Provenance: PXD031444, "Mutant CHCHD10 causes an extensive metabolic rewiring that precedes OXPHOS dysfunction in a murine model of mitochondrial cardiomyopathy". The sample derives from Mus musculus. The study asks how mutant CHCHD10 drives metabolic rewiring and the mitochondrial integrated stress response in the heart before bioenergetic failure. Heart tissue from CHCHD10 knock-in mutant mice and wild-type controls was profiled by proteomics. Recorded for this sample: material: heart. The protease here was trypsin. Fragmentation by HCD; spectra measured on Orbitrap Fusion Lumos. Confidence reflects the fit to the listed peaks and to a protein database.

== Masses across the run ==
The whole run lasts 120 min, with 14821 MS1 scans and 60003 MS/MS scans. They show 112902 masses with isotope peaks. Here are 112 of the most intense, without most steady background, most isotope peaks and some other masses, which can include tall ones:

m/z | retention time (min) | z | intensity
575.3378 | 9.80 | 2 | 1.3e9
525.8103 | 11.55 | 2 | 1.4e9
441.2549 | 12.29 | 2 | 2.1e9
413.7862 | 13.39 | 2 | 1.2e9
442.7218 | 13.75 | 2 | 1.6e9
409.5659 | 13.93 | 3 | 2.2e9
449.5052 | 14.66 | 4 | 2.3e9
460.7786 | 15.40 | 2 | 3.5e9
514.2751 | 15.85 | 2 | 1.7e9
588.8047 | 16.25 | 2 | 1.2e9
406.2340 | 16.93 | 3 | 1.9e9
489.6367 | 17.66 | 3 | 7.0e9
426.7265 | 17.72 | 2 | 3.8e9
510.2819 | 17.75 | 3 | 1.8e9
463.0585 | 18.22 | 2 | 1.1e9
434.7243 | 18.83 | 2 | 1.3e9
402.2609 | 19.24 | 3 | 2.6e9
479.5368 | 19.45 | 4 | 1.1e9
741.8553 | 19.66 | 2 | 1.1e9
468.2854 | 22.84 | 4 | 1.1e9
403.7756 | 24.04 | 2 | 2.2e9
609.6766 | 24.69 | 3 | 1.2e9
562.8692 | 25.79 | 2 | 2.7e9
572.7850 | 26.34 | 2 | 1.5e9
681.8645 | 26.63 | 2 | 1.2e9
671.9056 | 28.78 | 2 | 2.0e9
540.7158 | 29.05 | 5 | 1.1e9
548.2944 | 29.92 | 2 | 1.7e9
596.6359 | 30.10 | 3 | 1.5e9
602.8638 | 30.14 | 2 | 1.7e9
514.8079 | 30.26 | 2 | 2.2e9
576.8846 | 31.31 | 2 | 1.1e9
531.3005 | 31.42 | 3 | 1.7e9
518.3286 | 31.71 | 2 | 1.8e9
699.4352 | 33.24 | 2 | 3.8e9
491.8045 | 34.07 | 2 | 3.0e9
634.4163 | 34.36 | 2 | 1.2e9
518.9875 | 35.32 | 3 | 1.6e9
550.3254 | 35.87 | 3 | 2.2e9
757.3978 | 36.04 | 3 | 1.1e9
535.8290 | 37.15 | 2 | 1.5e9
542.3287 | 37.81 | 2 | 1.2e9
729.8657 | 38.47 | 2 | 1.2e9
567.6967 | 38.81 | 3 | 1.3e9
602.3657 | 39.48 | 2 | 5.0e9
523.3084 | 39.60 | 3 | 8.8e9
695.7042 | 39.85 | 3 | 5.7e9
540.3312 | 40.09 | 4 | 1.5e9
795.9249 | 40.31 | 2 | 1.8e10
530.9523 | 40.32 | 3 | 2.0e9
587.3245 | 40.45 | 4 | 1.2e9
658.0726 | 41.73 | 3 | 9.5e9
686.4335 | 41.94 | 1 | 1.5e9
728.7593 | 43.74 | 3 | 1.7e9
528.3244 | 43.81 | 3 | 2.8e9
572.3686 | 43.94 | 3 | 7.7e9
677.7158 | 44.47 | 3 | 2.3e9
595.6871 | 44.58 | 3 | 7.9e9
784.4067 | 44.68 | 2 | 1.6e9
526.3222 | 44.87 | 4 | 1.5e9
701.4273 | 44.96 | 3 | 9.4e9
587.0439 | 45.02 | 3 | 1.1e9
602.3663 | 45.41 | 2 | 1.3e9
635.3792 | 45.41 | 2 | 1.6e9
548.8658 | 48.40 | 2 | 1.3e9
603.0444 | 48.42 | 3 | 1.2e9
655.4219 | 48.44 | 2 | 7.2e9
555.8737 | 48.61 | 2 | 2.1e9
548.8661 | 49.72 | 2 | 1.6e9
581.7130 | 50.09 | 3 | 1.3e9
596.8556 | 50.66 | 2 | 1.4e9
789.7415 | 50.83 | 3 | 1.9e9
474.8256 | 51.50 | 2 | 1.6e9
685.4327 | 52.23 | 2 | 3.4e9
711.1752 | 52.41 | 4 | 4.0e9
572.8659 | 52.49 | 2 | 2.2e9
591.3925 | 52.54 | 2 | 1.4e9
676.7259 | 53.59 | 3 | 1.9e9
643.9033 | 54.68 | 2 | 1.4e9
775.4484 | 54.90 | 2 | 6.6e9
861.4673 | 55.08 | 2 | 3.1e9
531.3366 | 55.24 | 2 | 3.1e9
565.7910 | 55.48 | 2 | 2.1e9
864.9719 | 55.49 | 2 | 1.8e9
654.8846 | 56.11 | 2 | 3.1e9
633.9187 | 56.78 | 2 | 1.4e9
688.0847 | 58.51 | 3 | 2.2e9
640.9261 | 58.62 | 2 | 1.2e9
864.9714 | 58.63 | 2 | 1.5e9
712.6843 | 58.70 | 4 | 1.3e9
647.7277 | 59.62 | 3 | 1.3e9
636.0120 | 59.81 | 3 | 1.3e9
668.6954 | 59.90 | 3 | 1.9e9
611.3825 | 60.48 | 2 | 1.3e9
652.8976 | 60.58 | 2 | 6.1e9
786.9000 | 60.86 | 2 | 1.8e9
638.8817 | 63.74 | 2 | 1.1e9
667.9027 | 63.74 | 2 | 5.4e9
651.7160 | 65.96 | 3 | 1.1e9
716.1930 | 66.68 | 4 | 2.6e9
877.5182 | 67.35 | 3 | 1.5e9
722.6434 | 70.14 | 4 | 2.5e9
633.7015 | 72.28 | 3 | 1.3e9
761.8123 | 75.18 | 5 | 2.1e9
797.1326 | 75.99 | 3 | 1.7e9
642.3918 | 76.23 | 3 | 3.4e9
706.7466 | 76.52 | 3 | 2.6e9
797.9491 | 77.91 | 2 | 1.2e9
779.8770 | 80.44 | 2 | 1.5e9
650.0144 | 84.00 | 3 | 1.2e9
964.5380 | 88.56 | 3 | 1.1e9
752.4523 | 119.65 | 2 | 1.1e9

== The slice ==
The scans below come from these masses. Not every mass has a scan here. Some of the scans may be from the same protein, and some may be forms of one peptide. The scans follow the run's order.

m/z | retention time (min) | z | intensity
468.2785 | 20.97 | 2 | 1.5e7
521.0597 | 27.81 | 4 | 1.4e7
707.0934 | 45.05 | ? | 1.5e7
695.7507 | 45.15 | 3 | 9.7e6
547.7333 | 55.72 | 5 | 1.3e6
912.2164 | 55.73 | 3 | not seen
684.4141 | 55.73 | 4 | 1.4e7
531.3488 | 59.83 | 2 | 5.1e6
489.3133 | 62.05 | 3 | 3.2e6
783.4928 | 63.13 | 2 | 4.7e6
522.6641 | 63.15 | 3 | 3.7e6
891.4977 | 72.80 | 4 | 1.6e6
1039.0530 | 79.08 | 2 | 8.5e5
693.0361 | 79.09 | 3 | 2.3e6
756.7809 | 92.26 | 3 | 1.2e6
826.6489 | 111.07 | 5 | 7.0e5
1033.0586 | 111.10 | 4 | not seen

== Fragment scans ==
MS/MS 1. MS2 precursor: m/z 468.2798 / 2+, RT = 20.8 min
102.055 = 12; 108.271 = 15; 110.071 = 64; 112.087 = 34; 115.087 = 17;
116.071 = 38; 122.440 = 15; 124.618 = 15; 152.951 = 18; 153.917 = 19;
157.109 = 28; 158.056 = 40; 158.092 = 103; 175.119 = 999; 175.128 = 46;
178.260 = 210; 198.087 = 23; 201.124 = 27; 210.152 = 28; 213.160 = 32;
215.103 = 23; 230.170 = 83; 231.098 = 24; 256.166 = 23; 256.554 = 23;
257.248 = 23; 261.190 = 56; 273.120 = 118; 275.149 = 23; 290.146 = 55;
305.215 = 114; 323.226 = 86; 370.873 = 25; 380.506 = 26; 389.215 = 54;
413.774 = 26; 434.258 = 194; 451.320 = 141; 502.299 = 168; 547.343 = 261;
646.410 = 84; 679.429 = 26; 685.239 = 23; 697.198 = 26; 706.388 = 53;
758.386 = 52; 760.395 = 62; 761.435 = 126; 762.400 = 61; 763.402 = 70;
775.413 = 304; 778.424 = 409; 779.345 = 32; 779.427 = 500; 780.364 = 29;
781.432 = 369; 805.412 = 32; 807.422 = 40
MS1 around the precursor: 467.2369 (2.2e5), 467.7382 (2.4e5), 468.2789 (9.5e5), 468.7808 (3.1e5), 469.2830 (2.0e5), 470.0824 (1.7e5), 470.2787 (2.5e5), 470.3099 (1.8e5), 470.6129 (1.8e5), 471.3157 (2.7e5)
Fragment ions: none made
Rank 1: no confident match

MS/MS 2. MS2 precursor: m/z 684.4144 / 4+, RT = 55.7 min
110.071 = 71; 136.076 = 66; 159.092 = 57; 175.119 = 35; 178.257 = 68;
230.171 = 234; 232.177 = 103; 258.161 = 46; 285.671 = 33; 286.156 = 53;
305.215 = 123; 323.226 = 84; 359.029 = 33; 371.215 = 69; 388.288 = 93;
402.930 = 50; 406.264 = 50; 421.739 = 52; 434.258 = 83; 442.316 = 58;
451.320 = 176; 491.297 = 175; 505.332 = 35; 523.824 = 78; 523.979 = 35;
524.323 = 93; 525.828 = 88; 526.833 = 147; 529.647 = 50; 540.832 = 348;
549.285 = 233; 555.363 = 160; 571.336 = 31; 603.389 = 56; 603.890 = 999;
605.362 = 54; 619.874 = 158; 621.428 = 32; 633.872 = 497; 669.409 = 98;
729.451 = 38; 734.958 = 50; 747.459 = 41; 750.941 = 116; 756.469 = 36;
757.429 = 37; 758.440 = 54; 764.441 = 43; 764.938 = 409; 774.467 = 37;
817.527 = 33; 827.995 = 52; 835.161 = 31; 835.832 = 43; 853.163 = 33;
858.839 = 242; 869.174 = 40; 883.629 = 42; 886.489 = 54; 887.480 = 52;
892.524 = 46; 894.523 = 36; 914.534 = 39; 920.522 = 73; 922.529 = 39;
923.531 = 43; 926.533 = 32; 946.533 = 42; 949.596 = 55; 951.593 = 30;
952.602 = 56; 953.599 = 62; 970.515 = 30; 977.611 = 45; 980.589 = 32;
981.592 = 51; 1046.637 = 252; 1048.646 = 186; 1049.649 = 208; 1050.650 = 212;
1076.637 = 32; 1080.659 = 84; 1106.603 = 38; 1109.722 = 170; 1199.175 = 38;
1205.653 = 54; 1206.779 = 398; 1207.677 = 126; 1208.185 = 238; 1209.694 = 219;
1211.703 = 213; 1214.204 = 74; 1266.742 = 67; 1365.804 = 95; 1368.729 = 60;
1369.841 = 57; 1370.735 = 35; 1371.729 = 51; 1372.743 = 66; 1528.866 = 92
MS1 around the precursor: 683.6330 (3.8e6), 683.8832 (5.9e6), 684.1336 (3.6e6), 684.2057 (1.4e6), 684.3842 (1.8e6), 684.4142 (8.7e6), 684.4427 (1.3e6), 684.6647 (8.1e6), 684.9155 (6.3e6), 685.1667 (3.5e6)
Fragment ions: 136.08 (imm. Y), 159.09 (imm. W), 258.16 (internal-VW-CO), 286.16 (internal-VW), 305.22 (tag ion), 402.93 (y5 3+), 406.26 (a1), 434.26 (b1), 442.32 (y2 2+), 451.32 (y1), 491.30 (b3 2+), 540.83 (b4 2+), 549.29 (b2), 555.36 (y4 2+), 603.89 (y5 2+), 633.87 (b5 2+), 729.45 (y10 3+), 734.96 (y7 2+), 764.94 (b7 2+), 817.53 (internal-K(tmtpro)VWV), 828.00 (y8 2+), 883.63 (y2), 953.60 (a3), 981.59 (b3), 1080.66 (b4), 1109.72 (y4), 1206.78 (y5), 1266.74 (b5), 1365.80 (b6), 1369.84 (y6), 1528.87 (b7)
Rank 1: (tmtpro)-EDK(tmtpro)VWVYPPEK(tmtpro)K(tmtpro), firm
Source protein: Hemopexin (Hpx, Q91X72)

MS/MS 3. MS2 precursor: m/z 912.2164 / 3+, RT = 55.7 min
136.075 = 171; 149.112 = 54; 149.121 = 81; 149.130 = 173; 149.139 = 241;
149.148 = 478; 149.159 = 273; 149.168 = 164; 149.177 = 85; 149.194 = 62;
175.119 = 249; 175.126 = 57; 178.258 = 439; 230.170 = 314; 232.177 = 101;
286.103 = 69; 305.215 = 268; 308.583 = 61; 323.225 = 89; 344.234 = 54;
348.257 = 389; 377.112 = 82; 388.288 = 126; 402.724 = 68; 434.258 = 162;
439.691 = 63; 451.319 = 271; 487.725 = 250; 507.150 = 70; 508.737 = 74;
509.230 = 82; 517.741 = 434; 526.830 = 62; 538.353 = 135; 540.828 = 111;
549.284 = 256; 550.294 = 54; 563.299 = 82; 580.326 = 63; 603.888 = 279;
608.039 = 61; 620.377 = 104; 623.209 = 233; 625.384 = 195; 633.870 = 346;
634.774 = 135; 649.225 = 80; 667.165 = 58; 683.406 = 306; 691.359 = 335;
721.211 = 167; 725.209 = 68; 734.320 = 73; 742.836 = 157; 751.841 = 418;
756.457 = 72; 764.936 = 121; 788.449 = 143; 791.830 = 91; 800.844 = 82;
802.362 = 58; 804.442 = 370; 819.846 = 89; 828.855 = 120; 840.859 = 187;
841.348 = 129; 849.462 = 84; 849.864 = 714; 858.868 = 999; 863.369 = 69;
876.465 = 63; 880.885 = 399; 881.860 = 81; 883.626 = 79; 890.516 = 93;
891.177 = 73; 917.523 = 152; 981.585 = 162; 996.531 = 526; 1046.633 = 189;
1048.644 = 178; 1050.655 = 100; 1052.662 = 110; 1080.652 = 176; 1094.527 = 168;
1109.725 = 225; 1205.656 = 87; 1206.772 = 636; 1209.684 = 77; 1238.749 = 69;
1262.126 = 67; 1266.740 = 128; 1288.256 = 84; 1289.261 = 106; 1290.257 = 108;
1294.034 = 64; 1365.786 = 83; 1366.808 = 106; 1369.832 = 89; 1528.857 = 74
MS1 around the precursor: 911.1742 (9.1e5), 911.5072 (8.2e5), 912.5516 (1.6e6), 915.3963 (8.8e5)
Same neutral mass as scan 2, in a different charge state and at about the same time. The peaks in common include scan 2's b7, b7 2+, y1, y2, y4, y5, y5 2+ and y6.
Fragment ions: 136.08 (imm. Y), 305.22 (tag ion), 434.26 (b1), 451.32 (y1), 540.83 (b4 2+), 549.28 (b2), 603.89 (y5 2+), 633.87 (b5 2+), 683.41 (b6 2+), 756.46 (internal-PPEK(tmtpro)), 764.94 (b7 2+), 883.63 (y2), 981.59 (b3), 1052.66 (a4), 1080.65 (b4), 1109.73 (y4), 1206.77 (y5), 1266.74 (b5), 1365.79 (b6), 1369.83 (y6), 1528.86 (b7)
Rank 1: (tmtpro)-EDK(tmtpro)VWVYPPEK(tmtpro)K(tmtpro), firm
Source protein: Hemopexin (Hpx, Q91X72)

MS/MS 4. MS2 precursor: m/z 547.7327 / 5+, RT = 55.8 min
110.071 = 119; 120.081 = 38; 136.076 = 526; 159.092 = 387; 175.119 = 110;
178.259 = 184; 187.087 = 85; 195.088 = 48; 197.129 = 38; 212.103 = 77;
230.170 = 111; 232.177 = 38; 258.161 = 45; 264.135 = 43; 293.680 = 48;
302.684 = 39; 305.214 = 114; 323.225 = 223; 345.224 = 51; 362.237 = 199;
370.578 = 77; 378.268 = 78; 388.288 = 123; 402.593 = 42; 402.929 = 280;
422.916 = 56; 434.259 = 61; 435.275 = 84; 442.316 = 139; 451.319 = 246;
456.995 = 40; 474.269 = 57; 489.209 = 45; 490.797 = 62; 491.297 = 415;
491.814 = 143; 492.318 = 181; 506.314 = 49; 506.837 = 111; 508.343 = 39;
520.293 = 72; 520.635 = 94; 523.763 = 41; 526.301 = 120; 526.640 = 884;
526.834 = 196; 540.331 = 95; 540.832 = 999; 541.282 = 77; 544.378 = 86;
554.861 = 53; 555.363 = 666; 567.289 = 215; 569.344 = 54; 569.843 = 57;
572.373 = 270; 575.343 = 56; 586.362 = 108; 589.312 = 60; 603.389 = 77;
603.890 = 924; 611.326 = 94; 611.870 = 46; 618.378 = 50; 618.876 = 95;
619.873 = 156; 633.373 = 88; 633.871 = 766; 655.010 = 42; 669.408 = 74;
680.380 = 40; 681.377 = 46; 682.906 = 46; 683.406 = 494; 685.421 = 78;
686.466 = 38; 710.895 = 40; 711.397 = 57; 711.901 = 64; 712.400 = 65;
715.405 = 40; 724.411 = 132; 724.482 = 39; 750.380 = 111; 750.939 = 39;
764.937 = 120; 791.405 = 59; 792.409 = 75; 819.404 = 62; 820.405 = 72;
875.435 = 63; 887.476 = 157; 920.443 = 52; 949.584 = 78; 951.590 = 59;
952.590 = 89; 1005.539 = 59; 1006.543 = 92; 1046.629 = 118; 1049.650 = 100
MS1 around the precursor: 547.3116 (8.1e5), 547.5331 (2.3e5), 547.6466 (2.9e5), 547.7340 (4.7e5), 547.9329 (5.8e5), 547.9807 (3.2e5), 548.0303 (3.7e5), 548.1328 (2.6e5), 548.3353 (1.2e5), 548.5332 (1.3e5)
Same neutral mass as scan 3, in a different charge state and at about the same time. Recurring here: scan 3's b1, b4 2+, b5 2+, b6 2+, b7 2+, y1 and y5 2+.
Fragment ions: 136.08 (imm. Y), 159.09 (imm. W), 305.21 (tag ion), 370.58 (y4 3+), 402.93 (y5 3+), 434.26 (b1), 442.32 (y2 2+), 451.32 (y1), 491.30 (b3 2+), 506.84 (y3 2+), 540.83 (b4 2+), 555.36 (y4 2+), 603.89 (y5 2+), 633.87 (b5 2+), 683.41 (b6 2+), 685.42 (y6 2+), 764.94 (b7 2+)
Rank 1: (tmtpro)-EDK(tmtpro)VWVYPPEK(tmtpro)K(tmtpro), firm
Source protein: Hemopexin (Hpx, Q91X72)

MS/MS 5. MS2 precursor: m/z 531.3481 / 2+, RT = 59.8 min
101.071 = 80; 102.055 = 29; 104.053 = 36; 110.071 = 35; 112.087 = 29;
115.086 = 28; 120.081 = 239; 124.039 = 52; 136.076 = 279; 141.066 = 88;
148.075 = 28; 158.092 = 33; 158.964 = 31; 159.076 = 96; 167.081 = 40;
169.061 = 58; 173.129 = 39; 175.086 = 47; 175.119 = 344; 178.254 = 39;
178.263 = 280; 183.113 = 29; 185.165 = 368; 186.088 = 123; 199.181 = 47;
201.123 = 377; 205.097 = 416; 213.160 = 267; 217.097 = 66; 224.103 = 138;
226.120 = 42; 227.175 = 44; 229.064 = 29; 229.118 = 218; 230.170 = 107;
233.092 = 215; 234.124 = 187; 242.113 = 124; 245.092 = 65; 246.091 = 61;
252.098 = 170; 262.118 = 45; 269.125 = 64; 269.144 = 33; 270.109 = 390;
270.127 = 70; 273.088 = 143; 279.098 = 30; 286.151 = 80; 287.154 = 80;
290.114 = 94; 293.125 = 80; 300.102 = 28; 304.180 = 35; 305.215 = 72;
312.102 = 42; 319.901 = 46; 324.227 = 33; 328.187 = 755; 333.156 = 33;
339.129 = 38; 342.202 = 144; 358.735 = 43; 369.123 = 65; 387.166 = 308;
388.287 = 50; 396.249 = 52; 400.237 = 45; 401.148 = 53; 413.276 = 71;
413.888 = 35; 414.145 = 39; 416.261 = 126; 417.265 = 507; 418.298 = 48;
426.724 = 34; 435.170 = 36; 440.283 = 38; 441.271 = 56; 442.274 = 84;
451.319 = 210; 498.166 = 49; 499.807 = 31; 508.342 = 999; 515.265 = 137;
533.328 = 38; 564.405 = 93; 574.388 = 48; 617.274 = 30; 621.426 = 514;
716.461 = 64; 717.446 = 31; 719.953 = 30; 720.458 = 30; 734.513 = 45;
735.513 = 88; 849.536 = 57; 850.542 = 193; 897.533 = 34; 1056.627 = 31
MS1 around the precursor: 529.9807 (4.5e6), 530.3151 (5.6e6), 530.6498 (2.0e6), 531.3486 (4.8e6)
Fragment ions: 185.17 (a2), 213.16 (b2), 305.22 (tag ion), 328.19 (b3), 342.20 (internal-LDI), 413.28 (a4), 441.27 (b4), 451.32 (y1), 508.34 (y2), 621.43 (y3), 734.51 (y4), 849.54 (y5)
Rank 1: VLDILGK(tmtpro), good
Source protein: Nicotinamide phosphoribosyltransferase (Nampt, Q99KQ4)

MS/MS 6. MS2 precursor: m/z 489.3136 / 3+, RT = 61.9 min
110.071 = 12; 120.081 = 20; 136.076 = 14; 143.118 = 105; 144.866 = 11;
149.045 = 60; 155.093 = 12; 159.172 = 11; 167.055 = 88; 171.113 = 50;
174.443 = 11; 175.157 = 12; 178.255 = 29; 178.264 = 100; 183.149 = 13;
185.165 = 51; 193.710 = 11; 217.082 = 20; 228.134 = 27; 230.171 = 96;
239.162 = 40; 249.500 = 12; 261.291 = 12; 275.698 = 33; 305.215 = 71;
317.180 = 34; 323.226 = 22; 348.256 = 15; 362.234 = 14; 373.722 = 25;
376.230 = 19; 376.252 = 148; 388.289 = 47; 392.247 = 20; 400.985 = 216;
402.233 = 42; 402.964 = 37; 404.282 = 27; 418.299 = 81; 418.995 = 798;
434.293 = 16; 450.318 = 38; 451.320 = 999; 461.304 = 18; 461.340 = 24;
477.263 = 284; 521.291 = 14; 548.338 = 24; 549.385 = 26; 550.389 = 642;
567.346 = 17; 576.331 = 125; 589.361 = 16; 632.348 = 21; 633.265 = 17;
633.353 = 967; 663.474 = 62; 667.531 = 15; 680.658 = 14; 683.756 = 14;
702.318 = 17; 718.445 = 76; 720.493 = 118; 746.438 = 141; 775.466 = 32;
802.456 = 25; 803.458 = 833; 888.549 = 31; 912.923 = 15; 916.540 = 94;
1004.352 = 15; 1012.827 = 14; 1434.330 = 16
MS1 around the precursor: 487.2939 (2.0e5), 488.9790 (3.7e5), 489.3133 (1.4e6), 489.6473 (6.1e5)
Fragment ions: 143.12 (internal-GL-CO), 171.11 (internal-GL), 228.13 (internal-GLG), 275.70 (y2 2+), 305.22 (tag ion), 362.23 (b1), 434.29 (y1-NH3), 451.32 (y1), 477.26 (b2), 548.34 (a3), 550.39 (y2), 576.33 (b3), 633.35 (b4), 663.47 (y3), 718.45 (a5), 720.49 (y4), 746.44 (b5), 775.47 (a6), 803.46 (b6), 888.55 (a7), 916.54 (b7)
Rank 1: (tmtpro)-GDVGLGLVK(tmtpro), firm
Source protein: Staphylococcal nuclease domain-containing protein 1 (Snd1, Q78PY7)

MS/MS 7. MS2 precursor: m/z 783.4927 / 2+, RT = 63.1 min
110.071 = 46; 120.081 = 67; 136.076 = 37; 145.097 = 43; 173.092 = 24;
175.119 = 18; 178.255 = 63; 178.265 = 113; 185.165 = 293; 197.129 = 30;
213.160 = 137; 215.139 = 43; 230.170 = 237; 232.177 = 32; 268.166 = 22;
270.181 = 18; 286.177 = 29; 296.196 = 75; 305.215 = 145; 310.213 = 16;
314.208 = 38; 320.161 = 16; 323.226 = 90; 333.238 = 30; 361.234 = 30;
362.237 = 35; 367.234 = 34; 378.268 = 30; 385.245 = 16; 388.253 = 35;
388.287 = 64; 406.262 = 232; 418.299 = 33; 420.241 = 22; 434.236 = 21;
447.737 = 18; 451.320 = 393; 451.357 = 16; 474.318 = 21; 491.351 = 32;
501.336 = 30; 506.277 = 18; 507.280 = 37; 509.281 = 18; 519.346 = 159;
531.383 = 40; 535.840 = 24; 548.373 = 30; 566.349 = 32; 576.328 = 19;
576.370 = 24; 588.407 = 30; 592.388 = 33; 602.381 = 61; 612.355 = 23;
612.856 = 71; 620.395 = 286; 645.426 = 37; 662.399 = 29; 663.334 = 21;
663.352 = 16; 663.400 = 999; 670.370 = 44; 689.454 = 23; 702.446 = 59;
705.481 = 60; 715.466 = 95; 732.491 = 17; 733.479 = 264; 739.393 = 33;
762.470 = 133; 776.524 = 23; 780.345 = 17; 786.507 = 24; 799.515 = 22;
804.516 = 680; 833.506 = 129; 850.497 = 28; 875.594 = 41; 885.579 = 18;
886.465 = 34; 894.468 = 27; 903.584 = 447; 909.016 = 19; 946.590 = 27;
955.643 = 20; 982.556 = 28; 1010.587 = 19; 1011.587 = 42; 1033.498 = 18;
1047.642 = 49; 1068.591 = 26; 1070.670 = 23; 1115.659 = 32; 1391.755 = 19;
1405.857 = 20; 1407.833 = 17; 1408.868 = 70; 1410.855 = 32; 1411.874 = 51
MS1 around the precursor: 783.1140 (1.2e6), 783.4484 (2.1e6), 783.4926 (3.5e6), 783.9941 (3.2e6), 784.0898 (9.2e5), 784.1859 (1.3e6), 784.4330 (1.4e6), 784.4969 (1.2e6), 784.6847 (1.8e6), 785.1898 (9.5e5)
Fragment ions: 197.13 (internal-VP), 215.14 (internal-IT), 268.17 (internal-AVP), 286.18 (internal-TIA), 305.22 (tag ion), 378.27 (a1), 385.25 (internal-TIAV), 406.26 (b1), 451.32 (y1), 491.35 (a2), 501.34 (b2-H2O), 519.35 (b2), 566.35 (y2), 602.38 (b3-H2O), 620.40 (b3), 663.40 (y3), 705.48 (a4), 715.47 (b4-H2O), 733.48 (b4), 762.47 (y4), 776.52 (a5), 786.51 (b5-H2O), 804.52 (b5), 833.51 (y5), 875.59 (a6), 885.58 (b6-H2O), 903.58 (b6), 946.59 (y6), 1047.64 (y7), 1115.66 (b8)
Rank 1: (tmtpro)-TITIAVPDK(tmtpro), firm
Source protein: Lysosome-associated membrane glycoprotein 2 (Lamp2, P17047)

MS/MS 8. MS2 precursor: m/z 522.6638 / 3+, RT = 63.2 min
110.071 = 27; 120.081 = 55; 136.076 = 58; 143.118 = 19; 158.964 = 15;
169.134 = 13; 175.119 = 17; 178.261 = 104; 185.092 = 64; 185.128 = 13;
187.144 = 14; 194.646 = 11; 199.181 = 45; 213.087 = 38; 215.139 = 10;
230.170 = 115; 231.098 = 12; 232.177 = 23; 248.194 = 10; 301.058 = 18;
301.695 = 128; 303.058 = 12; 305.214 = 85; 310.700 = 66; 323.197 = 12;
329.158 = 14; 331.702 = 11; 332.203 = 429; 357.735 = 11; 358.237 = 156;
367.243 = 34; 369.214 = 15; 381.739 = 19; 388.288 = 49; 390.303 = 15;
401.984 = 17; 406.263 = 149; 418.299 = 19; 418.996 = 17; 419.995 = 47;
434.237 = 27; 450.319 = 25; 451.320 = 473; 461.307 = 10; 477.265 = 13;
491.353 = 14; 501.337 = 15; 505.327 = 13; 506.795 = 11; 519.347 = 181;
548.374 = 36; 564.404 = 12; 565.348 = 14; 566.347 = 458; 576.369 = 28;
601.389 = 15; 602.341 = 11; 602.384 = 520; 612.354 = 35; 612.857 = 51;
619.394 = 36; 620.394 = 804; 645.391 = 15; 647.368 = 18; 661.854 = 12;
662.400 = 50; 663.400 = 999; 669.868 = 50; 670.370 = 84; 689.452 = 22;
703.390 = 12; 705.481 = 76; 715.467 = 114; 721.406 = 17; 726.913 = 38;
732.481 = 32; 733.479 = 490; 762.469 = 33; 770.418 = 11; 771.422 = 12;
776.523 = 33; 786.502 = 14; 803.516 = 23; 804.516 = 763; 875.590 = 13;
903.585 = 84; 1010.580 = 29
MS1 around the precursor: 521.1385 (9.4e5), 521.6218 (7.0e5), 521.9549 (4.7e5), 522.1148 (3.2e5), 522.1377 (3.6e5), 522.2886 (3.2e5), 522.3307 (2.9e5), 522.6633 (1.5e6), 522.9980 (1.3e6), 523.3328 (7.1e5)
Same neutral mass as scan 7, at another charge and at about the same time. Recurring here: scan 7's b3, b4, b5, b6, y1, y2, y3 and y4.
Fragment ions: 185.09 (internal-PD-CO), 185.13 (internal-IA), 187.14 (internal-IT-CO), 213.09 (internal-PD), 215.14 (internal-IT), 305.21 (tag ion), 323.20 (y3-H2O 2+), 332.20 (y3 2+), 381.74 (y4 2+), 406.26 (b1), 451.32 (y1), 491.35 (a2), 501.34 (b2-H2O), 519.35 (b2), 566.35 (y2), 602.38 (b3-H2O), 620.39 (b3), 645.39 (y3-H2O), 663.40 (y3), 705.48 (a4), 715.47 (b4-H2O), 733.48 (b4), 762.47 (y4), 776.52 (a5), 786.50 (b5-H2O), 804.52 (b5), 875.59 (a6), 903.59 (b6)
Rank 1: (tmtpro)-TITIAVPDK(tmtpro), firm
Source protein: Lysosome-associated membrane glycoprotein 2 (Lamp2, P17047)

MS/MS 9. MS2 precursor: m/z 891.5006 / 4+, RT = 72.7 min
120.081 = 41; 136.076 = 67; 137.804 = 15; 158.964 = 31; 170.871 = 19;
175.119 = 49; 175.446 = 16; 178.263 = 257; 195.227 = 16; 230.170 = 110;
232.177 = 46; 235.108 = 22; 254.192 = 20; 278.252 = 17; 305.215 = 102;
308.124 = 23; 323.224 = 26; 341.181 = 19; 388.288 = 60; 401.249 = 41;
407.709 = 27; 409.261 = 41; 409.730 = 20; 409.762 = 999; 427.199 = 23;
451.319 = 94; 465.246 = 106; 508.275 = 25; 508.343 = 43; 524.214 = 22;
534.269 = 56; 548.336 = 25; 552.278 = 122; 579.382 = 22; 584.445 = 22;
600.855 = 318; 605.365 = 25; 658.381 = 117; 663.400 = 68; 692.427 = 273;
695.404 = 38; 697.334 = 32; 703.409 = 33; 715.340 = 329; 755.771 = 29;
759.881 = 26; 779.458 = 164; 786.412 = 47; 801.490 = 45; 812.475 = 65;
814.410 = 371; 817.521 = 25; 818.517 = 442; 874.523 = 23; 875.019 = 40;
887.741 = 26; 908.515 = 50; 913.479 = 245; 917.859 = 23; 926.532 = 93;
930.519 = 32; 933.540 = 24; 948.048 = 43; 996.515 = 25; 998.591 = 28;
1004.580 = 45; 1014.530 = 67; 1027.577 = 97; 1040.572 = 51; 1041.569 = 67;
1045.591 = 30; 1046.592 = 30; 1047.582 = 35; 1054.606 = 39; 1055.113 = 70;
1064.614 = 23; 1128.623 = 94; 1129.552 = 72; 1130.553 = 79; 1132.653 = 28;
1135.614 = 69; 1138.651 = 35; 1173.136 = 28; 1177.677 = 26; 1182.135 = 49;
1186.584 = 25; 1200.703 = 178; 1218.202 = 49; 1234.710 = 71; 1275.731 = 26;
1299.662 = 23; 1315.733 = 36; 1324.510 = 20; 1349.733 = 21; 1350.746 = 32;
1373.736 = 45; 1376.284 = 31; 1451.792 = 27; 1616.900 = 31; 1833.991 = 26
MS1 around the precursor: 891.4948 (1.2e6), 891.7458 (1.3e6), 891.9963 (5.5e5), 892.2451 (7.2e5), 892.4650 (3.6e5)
Fragment ions: 120.08 (imm. F), 136.08 (imm. Y), 175.12 (y1), 305.22 (tag ion), 401.25 (y4-NH3 2+), 409.76 (y4 2+), 465.25 (b1), 534.27 (b2-H2O), 548.34 (internal-K(tmtpro)D), 552.28 (b2), 600.86 (y8 2+), 695.40 (internal-FK(tmtpro)D), 697.33 (b3-H2O), 703.41 (y13 3+), 715.34 (b3), 786.41 (a4), 801.49 (y4-NH3), 814.41 (b4), 818.52 (y4), 874.52 (y10 2+), 875.02 (y10 2+ isotope), 913.48 (b5), 933.54 (y5), 948.05 (y11 2+), 996.52 (b6-H2O), 1004.58 (y6), 1014.53 (b6), 1054.61 (y13 2+), 1055.11 (y13 2+ isotope), 1129.55 (b7), 1130.55 (b7 isotope), 1132.65 (y15 2+), 1173.14 (b16-H2O 2+), 1182.14 (b16 2+), 1186.58 (b8), 1200.70 (y8), 1299.66 (b9), 1315.73 (y9)
Rank 1: (tmtpro)-C(cam)SYVVTN(deam)GLGVNVFK(tmtpro)DPVADPNK(tmtpro)R, good
Source protein: Nicotinamide phosphoribosyltransferase (Nampt, Q99KQ4)

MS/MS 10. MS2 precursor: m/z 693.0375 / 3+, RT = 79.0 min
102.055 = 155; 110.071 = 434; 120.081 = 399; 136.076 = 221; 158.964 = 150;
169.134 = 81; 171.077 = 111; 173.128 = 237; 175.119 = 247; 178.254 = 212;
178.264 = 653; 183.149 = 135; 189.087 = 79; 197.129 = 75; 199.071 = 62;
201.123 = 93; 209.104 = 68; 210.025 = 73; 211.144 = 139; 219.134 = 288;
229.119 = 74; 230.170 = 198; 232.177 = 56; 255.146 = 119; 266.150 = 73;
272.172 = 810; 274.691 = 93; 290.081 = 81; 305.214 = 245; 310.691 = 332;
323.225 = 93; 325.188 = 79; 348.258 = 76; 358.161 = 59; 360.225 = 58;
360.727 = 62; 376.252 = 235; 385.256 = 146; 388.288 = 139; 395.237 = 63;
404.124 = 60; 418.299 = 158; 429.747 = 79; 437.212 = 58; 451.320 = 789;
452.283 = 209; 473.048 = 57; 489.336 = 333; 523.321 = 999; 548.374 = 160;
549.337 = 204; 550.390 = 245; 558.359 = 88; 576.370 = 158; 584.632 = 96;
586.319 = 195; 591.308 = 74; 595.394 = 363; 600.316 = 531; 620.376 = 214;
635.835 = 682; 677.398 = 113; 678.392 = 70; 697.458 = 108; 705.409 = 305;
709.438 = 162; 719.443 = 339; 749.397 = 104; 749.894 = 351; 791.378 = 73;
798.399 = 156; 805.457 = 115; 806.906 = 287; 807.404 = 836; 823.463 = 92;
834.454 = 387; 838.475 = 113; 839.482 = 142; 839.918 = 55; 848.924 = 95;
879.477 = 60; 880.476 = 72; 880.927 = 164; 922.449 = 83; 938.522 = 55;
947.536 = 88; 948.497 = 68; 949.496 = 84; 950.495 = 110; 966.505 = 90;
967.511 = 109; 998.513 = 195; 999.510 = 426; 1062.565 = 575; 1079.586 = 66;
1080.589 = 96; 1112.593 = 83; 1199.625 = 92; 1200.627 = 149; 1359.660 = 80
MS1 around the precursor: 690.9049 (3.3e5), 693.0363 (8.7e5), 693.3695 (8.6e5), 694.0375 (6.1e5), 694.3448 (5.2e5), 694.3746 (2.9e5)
Fragment ions: 102.06 (imm. E), 120.08 (imm. F), 175.12 (y1), 255.15 (y2-NH3), 272.17 (y2), 305.21 (tag ion), 325.19 (internal-NPI), 385.26 (y3), 404.12 (internal-C(cam)EN), 452.28 (b1), 523.32 (b2), 591.31 (y10-NH3 2+), 595.39 (y5), 620.38 (b3), 709.44 (y6), 719.44 (b4), 838.48 (y7), 879.48 (b5), 948.50 (b6-H2O), 966.51 (b6), 967.51 (b6 isotope), 998.51 (y8), 1079.59 (b7)
Rank 1: (tmtpro)-FAPVC(cam)SIC(cam)ENPIIPR, firm
Source protein: Filamin-binding LIM protein 1 (Fblim1, Q71FD7)
Likely interfering peptide: (tmtpro)-AISEELDHALNDM(ox)TSI/3 at m/z 693.68, with 219.13 (y2), 489.34 (b2), 576.37 (b3), 705.41 (b4), 834.45 (b5), 947.54 (b6), 1062.57 (b7), 1199.63 (b8)

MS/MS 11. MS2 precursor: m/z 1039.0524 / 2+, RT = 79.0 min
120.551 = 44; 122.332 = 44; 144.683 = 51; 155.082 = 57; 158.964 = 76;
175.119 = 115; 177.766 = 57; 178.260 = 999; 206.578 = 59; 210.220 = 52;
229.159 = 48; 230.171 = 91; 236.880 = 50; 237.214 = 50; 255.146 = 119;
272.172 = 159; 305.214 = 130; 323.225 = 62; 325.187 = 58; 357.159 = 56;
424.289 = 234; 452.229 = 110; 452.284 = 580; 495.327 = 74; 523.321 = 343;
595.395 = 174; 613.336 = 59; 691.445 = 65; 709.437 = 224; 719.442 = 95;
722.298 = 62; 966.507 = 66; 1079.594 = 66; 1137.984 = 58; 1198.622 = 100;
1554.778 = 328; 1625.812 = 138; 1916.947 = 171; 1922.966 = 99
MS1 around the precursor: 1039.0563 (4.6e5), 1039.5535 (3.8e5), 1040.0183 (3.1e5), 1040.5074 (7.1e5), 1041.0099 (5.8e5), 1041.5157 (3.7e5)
Same neutral mass as scan 10, in a different charge state and at about the same time. Shared peaks include scan 10's b2, b4, b6, b7, y1, y2, y5 and y6.
Fragment ions: 175.12 (y1), 255.15 (y2-NH3), 272.17 (y2), 305.21 (tag ion), 325.19 (internal-NPI), 357.16 (internal-PVC(cam)), 424.29 (a1), 452.28 (b1), 495.33 (a2), 523.32 (b2), 595.40 (y5), 691.45 (a4), 709.44 (y6), 719.44 (b4), 966.51 (b6), 1079.59 (b7), 1198.62 (y10), 1554.78 (y13), 1625.81 (y14)
Rank 1: (tmtpro)-FAPVC(cam)SIC(cam)ENPIIPR, firm
Source protein: Filamin-binding LIM protein 1 (Fblim1, Q71FD7)

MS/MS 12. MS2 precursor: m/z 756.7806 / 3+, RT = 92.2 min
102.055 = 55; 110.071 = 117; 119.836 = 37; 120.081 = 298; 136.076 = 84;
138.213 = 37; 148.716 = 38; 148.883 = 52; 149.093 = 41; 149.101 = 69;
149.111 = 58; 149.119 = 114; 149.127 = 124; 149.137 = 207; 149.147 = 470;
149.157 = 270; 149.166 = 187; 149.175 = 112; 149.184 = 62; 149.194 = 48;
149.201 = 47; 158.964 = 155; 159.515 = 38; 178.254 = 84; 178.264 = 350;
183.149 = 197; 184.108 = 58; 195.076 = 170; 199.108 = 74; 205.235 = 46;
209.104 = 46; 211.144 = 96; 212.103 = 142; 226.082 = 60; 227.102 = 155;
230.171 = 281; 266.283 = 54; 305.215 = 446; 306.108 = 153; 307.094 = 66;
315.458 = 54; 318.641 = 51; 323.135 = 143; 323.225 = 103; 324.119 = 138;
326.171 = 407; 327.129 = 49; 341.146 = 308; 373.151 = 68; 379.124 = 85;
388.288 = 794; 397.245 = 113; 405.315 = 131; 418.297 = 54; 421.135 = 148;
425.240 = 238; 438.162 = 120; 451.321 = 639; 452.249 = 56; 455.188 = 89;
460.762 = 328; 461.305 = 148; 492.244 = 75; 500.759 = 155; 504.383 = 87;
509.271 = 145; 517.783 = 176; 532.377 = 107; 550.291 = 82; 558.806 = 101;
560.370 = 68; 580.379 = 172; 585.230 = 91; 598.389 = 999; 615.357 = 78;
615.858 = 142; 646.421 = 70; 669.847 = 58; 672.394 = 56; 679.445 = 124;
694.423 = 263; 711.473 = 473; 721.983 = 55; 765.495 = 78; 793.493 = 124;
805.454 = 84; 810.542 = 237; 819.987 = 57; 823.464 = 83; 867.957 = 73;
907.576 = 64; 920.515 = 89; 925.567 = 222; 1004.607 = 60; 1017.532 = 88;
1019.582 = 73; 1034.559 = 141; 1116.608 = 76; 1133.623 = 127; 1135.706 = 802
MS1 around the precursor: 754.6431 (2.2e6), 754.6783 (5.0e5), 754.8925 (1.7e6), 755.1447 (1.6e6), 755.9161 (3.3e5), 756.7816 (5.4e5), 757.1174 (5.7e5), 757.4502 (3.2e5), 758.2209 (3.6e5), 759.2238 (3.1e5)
Fragment ions: 102.06 (imm. E), 120.08 (imm. F), 184.11 (a2), 195.08 (b2-NH3), 212.10 (b2), 305.22 (tag ion), 323.14 (b3-H2O), 324.12 (b3-NH3), 326.17 (internal-PLD), 341.15 (b3), 425.24 (internal-VPLD), 438.16 (b4-NH3), 451.32 (y1), 455.19 (b4), 509.27 (b6-NH3 2+), 517.78 (b6 2+), 558.81 (b7-NH3 2+), 580.38 (y2-H2O), 585.23 (b5-NH3), 598.39 (y2), 679.45 (internal-FK(tmtpro)V), 694.42 (internal-NFK(tmtpro)), 711.47 (y3), 793.49 (internal-NFK(tmtpro)V), 810.54 (y4), 823.46 (internal-ENFK(tmtpro)), 907.58 (y10 2+), 920.52 (internal-PENFK(tmtpro)), 925.57 (y5), 1017.53 (b6-NH3), 1019.58 (internal-PENFK(tmtpro)V), 1034.56 (b6), 1116.61 (b7-NH3), 1133.62 (b7), 1135.71 (y7)
Rank 1: NPENFK(tmtpro)VPLDVIFK(tmtpro), firm
Source protein: Lysosome-associated membrane glycoprotein 2 (Lamp2, P17047)

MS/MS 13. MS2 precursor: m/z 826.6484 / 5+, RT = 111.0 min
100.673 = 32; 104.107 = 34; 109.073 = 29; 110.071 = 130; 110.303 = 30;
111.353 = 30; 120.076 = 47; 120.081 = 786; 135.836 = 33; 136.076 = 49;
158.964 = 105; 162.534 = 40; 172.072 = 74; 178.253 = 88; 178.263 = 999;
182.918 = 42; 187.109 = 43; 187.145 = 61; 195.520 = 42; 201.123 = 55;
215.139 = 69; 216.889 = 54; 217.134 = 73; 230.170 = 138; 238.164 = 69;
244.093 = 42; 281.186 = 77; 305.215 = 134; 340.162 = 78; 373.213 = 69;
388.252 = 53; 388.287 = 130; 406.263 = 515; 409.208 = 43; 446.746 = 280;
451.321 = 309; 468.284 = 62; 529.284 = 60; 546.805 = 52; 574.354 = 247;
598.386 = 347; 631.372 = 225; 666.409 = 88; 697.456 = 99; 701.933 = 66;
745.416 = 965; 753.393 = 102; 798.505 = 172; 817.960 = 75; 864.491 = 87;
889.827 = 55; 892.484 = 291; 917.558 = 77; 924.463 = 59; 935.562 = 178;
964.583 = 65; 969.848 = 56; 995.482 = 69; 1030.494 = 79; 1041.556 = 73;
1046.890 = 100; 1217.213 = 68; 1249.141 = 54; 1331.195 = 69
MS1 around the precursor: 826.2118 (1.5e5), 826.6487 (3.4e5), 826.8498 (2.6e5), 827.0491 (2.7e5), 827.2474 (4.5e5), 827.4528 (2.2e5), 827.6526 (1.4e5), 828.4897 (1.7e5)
Fragment ions: 110.07 (imm. H), 120.08 (imm. F), 136.08 (imm. Y), 172.07 (internal-GN), 187.15 (internal-TL-CO), 201.12 (internal-VT), 215.14 (internal-TL), 305.22 (tag ion), 340.16 (internal-PAGN), 406.26 (b1), 451.32 (y1), 468.28 (y5 2+), 574.35 (b3), 598.39 (y2), 631.37 (b4), 697.46 (y3), 745.42 (b5), 798.51 (y4), 864.49 (a6), 892.48 (b6), 917.56 (y5-H2O), 935.56 (y5), 1046.89 (y22 3+)
Rank 1: (tmtpro)-TPAGNFVTLEEGK(tmtpro)GDLEEYGHDLLHTVFK(tmtpro), good
Source protein: Nicotinamide phosphoribosyltransferase (Nampt, Q99KQ4)

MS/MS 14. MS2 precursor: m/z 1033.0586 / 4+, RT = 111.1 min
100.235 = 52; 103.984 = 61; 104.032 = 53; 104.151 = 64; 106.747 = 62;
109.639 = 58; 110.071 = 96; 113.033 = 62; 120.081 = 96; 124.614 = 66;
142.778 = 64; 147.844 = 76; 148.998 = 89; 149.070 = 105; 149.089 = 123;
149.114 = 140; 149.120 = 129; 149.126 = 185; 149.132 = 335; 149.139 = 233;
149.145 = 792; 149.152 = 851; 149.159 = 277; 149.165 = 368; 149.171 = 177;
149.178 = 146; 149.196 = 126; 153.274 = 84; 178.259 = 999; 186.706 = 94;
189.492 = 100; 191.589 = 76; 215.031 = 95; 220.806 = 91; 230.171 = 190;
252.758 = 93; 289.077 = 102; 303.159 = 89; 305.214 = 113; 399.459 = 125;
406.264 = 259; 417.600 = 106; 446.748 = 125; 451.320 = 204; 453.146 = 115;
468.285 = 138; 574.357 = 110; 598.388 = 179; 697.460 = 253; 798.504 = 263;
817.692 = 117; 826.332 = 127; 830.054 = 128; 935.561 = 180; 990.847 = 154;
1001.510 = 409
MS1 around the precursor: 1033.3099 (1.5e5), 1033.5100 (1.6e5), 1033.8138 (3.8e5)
The same neutral mass as scan 13, in a different charge state and at about the same time. Recurring here: that scan's b1, b3, y1, y2, y3, y4, y5 and y5 2+.
Fragment ions: 110.07 (imm. H), 120.08 (imm. F), 305.21 (tag ion), 406.26 (b1), 451.32 (y1), 468.29 (y5 2+), 574.36 (b3), 598.39 (y2), 697.46 (y3), 798.50 (y4), 935.56 (y5)
Rank 1: (tmtpro)-TPAGNFVTLEEGK(tmtpro)GDLEEYGHDLLHTVFK(tmtpro), good
Source protein: Nicotinamide phosphoribosyltransferase (Nampt, Q99KQ4)

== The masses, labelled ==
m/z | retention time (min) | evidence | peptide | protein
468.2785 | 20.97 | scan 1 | unassigned | -
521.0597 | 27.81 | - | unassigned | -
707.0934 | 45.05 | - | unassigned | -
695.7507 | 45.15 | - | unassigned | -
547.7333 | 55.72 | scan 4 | (tmtpro)-EDK(tmtpro)VWVYPPEK(tmtpro)K(tmtpro) | Hpx
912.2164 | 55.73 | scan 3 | (tmtpro)-EDK(tmtpro)VWVYPPEK(tmtpro)K(tmtpro) | Hpx
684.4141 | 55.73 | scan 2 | (tmtpro)-EDK(tmtpro)VWVYPPEK(tmtpro)K(tmtpro) | Hpx
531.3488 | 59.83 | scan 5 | VLDILGK(tmtpro) | Nampt
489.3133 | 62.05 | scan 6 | (tmtpro)-GDVGLGLVK(tmtpro) | Snd1
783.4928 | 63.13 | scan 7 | (tmtpro)-TITIAVPDK(tmtpro) | Lamp2
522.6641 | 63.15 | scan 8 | (tmtpro)-TITIAVPDK(tmtpro) | Lamp2
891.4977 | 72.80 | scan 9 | (tmtpro)-C(cam)SYVVTN(deam)GLGVNVFK(tmtpro)DPVADPNK(tmtpro)R | Nampt
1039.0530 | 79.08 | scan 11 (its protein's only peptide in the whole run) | (tmtpro)-FAPVC(cam)SIC(cam)ENPIIPR | Fblim1 (rests on one peptide)
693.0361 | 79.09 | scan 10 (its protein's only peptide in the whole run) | (tmtpro)-FAPVC(cam)SIC(cam)ENPIIPR | Fblim1 (rests on one peptide)
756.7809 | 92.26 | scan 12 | NPENFK(tmtpro)VPLDVIFK(tmtpro) | Lamp2
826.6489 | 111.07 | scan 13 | (tmtpro)-TPAGNFVTLEEGK(tmtpro)GDLEEYGHDLLHTVFK(tmtpro) | Nampt
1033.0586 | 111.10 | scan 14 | (tmtpro)-TPAGNFVTLEEGK(tmtpro)GDLEEYGHDLLHTVFK(tmtpro) | Nampt

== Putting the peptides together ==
- Scans 5, 9, 13 and 14: 3 peptides of Nicotinamide phosphoribosyltransferase (Nampt, Q99KQ4). These scans cover residues 324-330, 401-424 and 435-463 of its 491 residues.
- Scans 7, 8 and 12: 2 peptides of Lysosome-associated membrane glycoprotein 2 (Lamp2, P17047). These scans cover residues 59-67 and 135-148 of its 415 residues.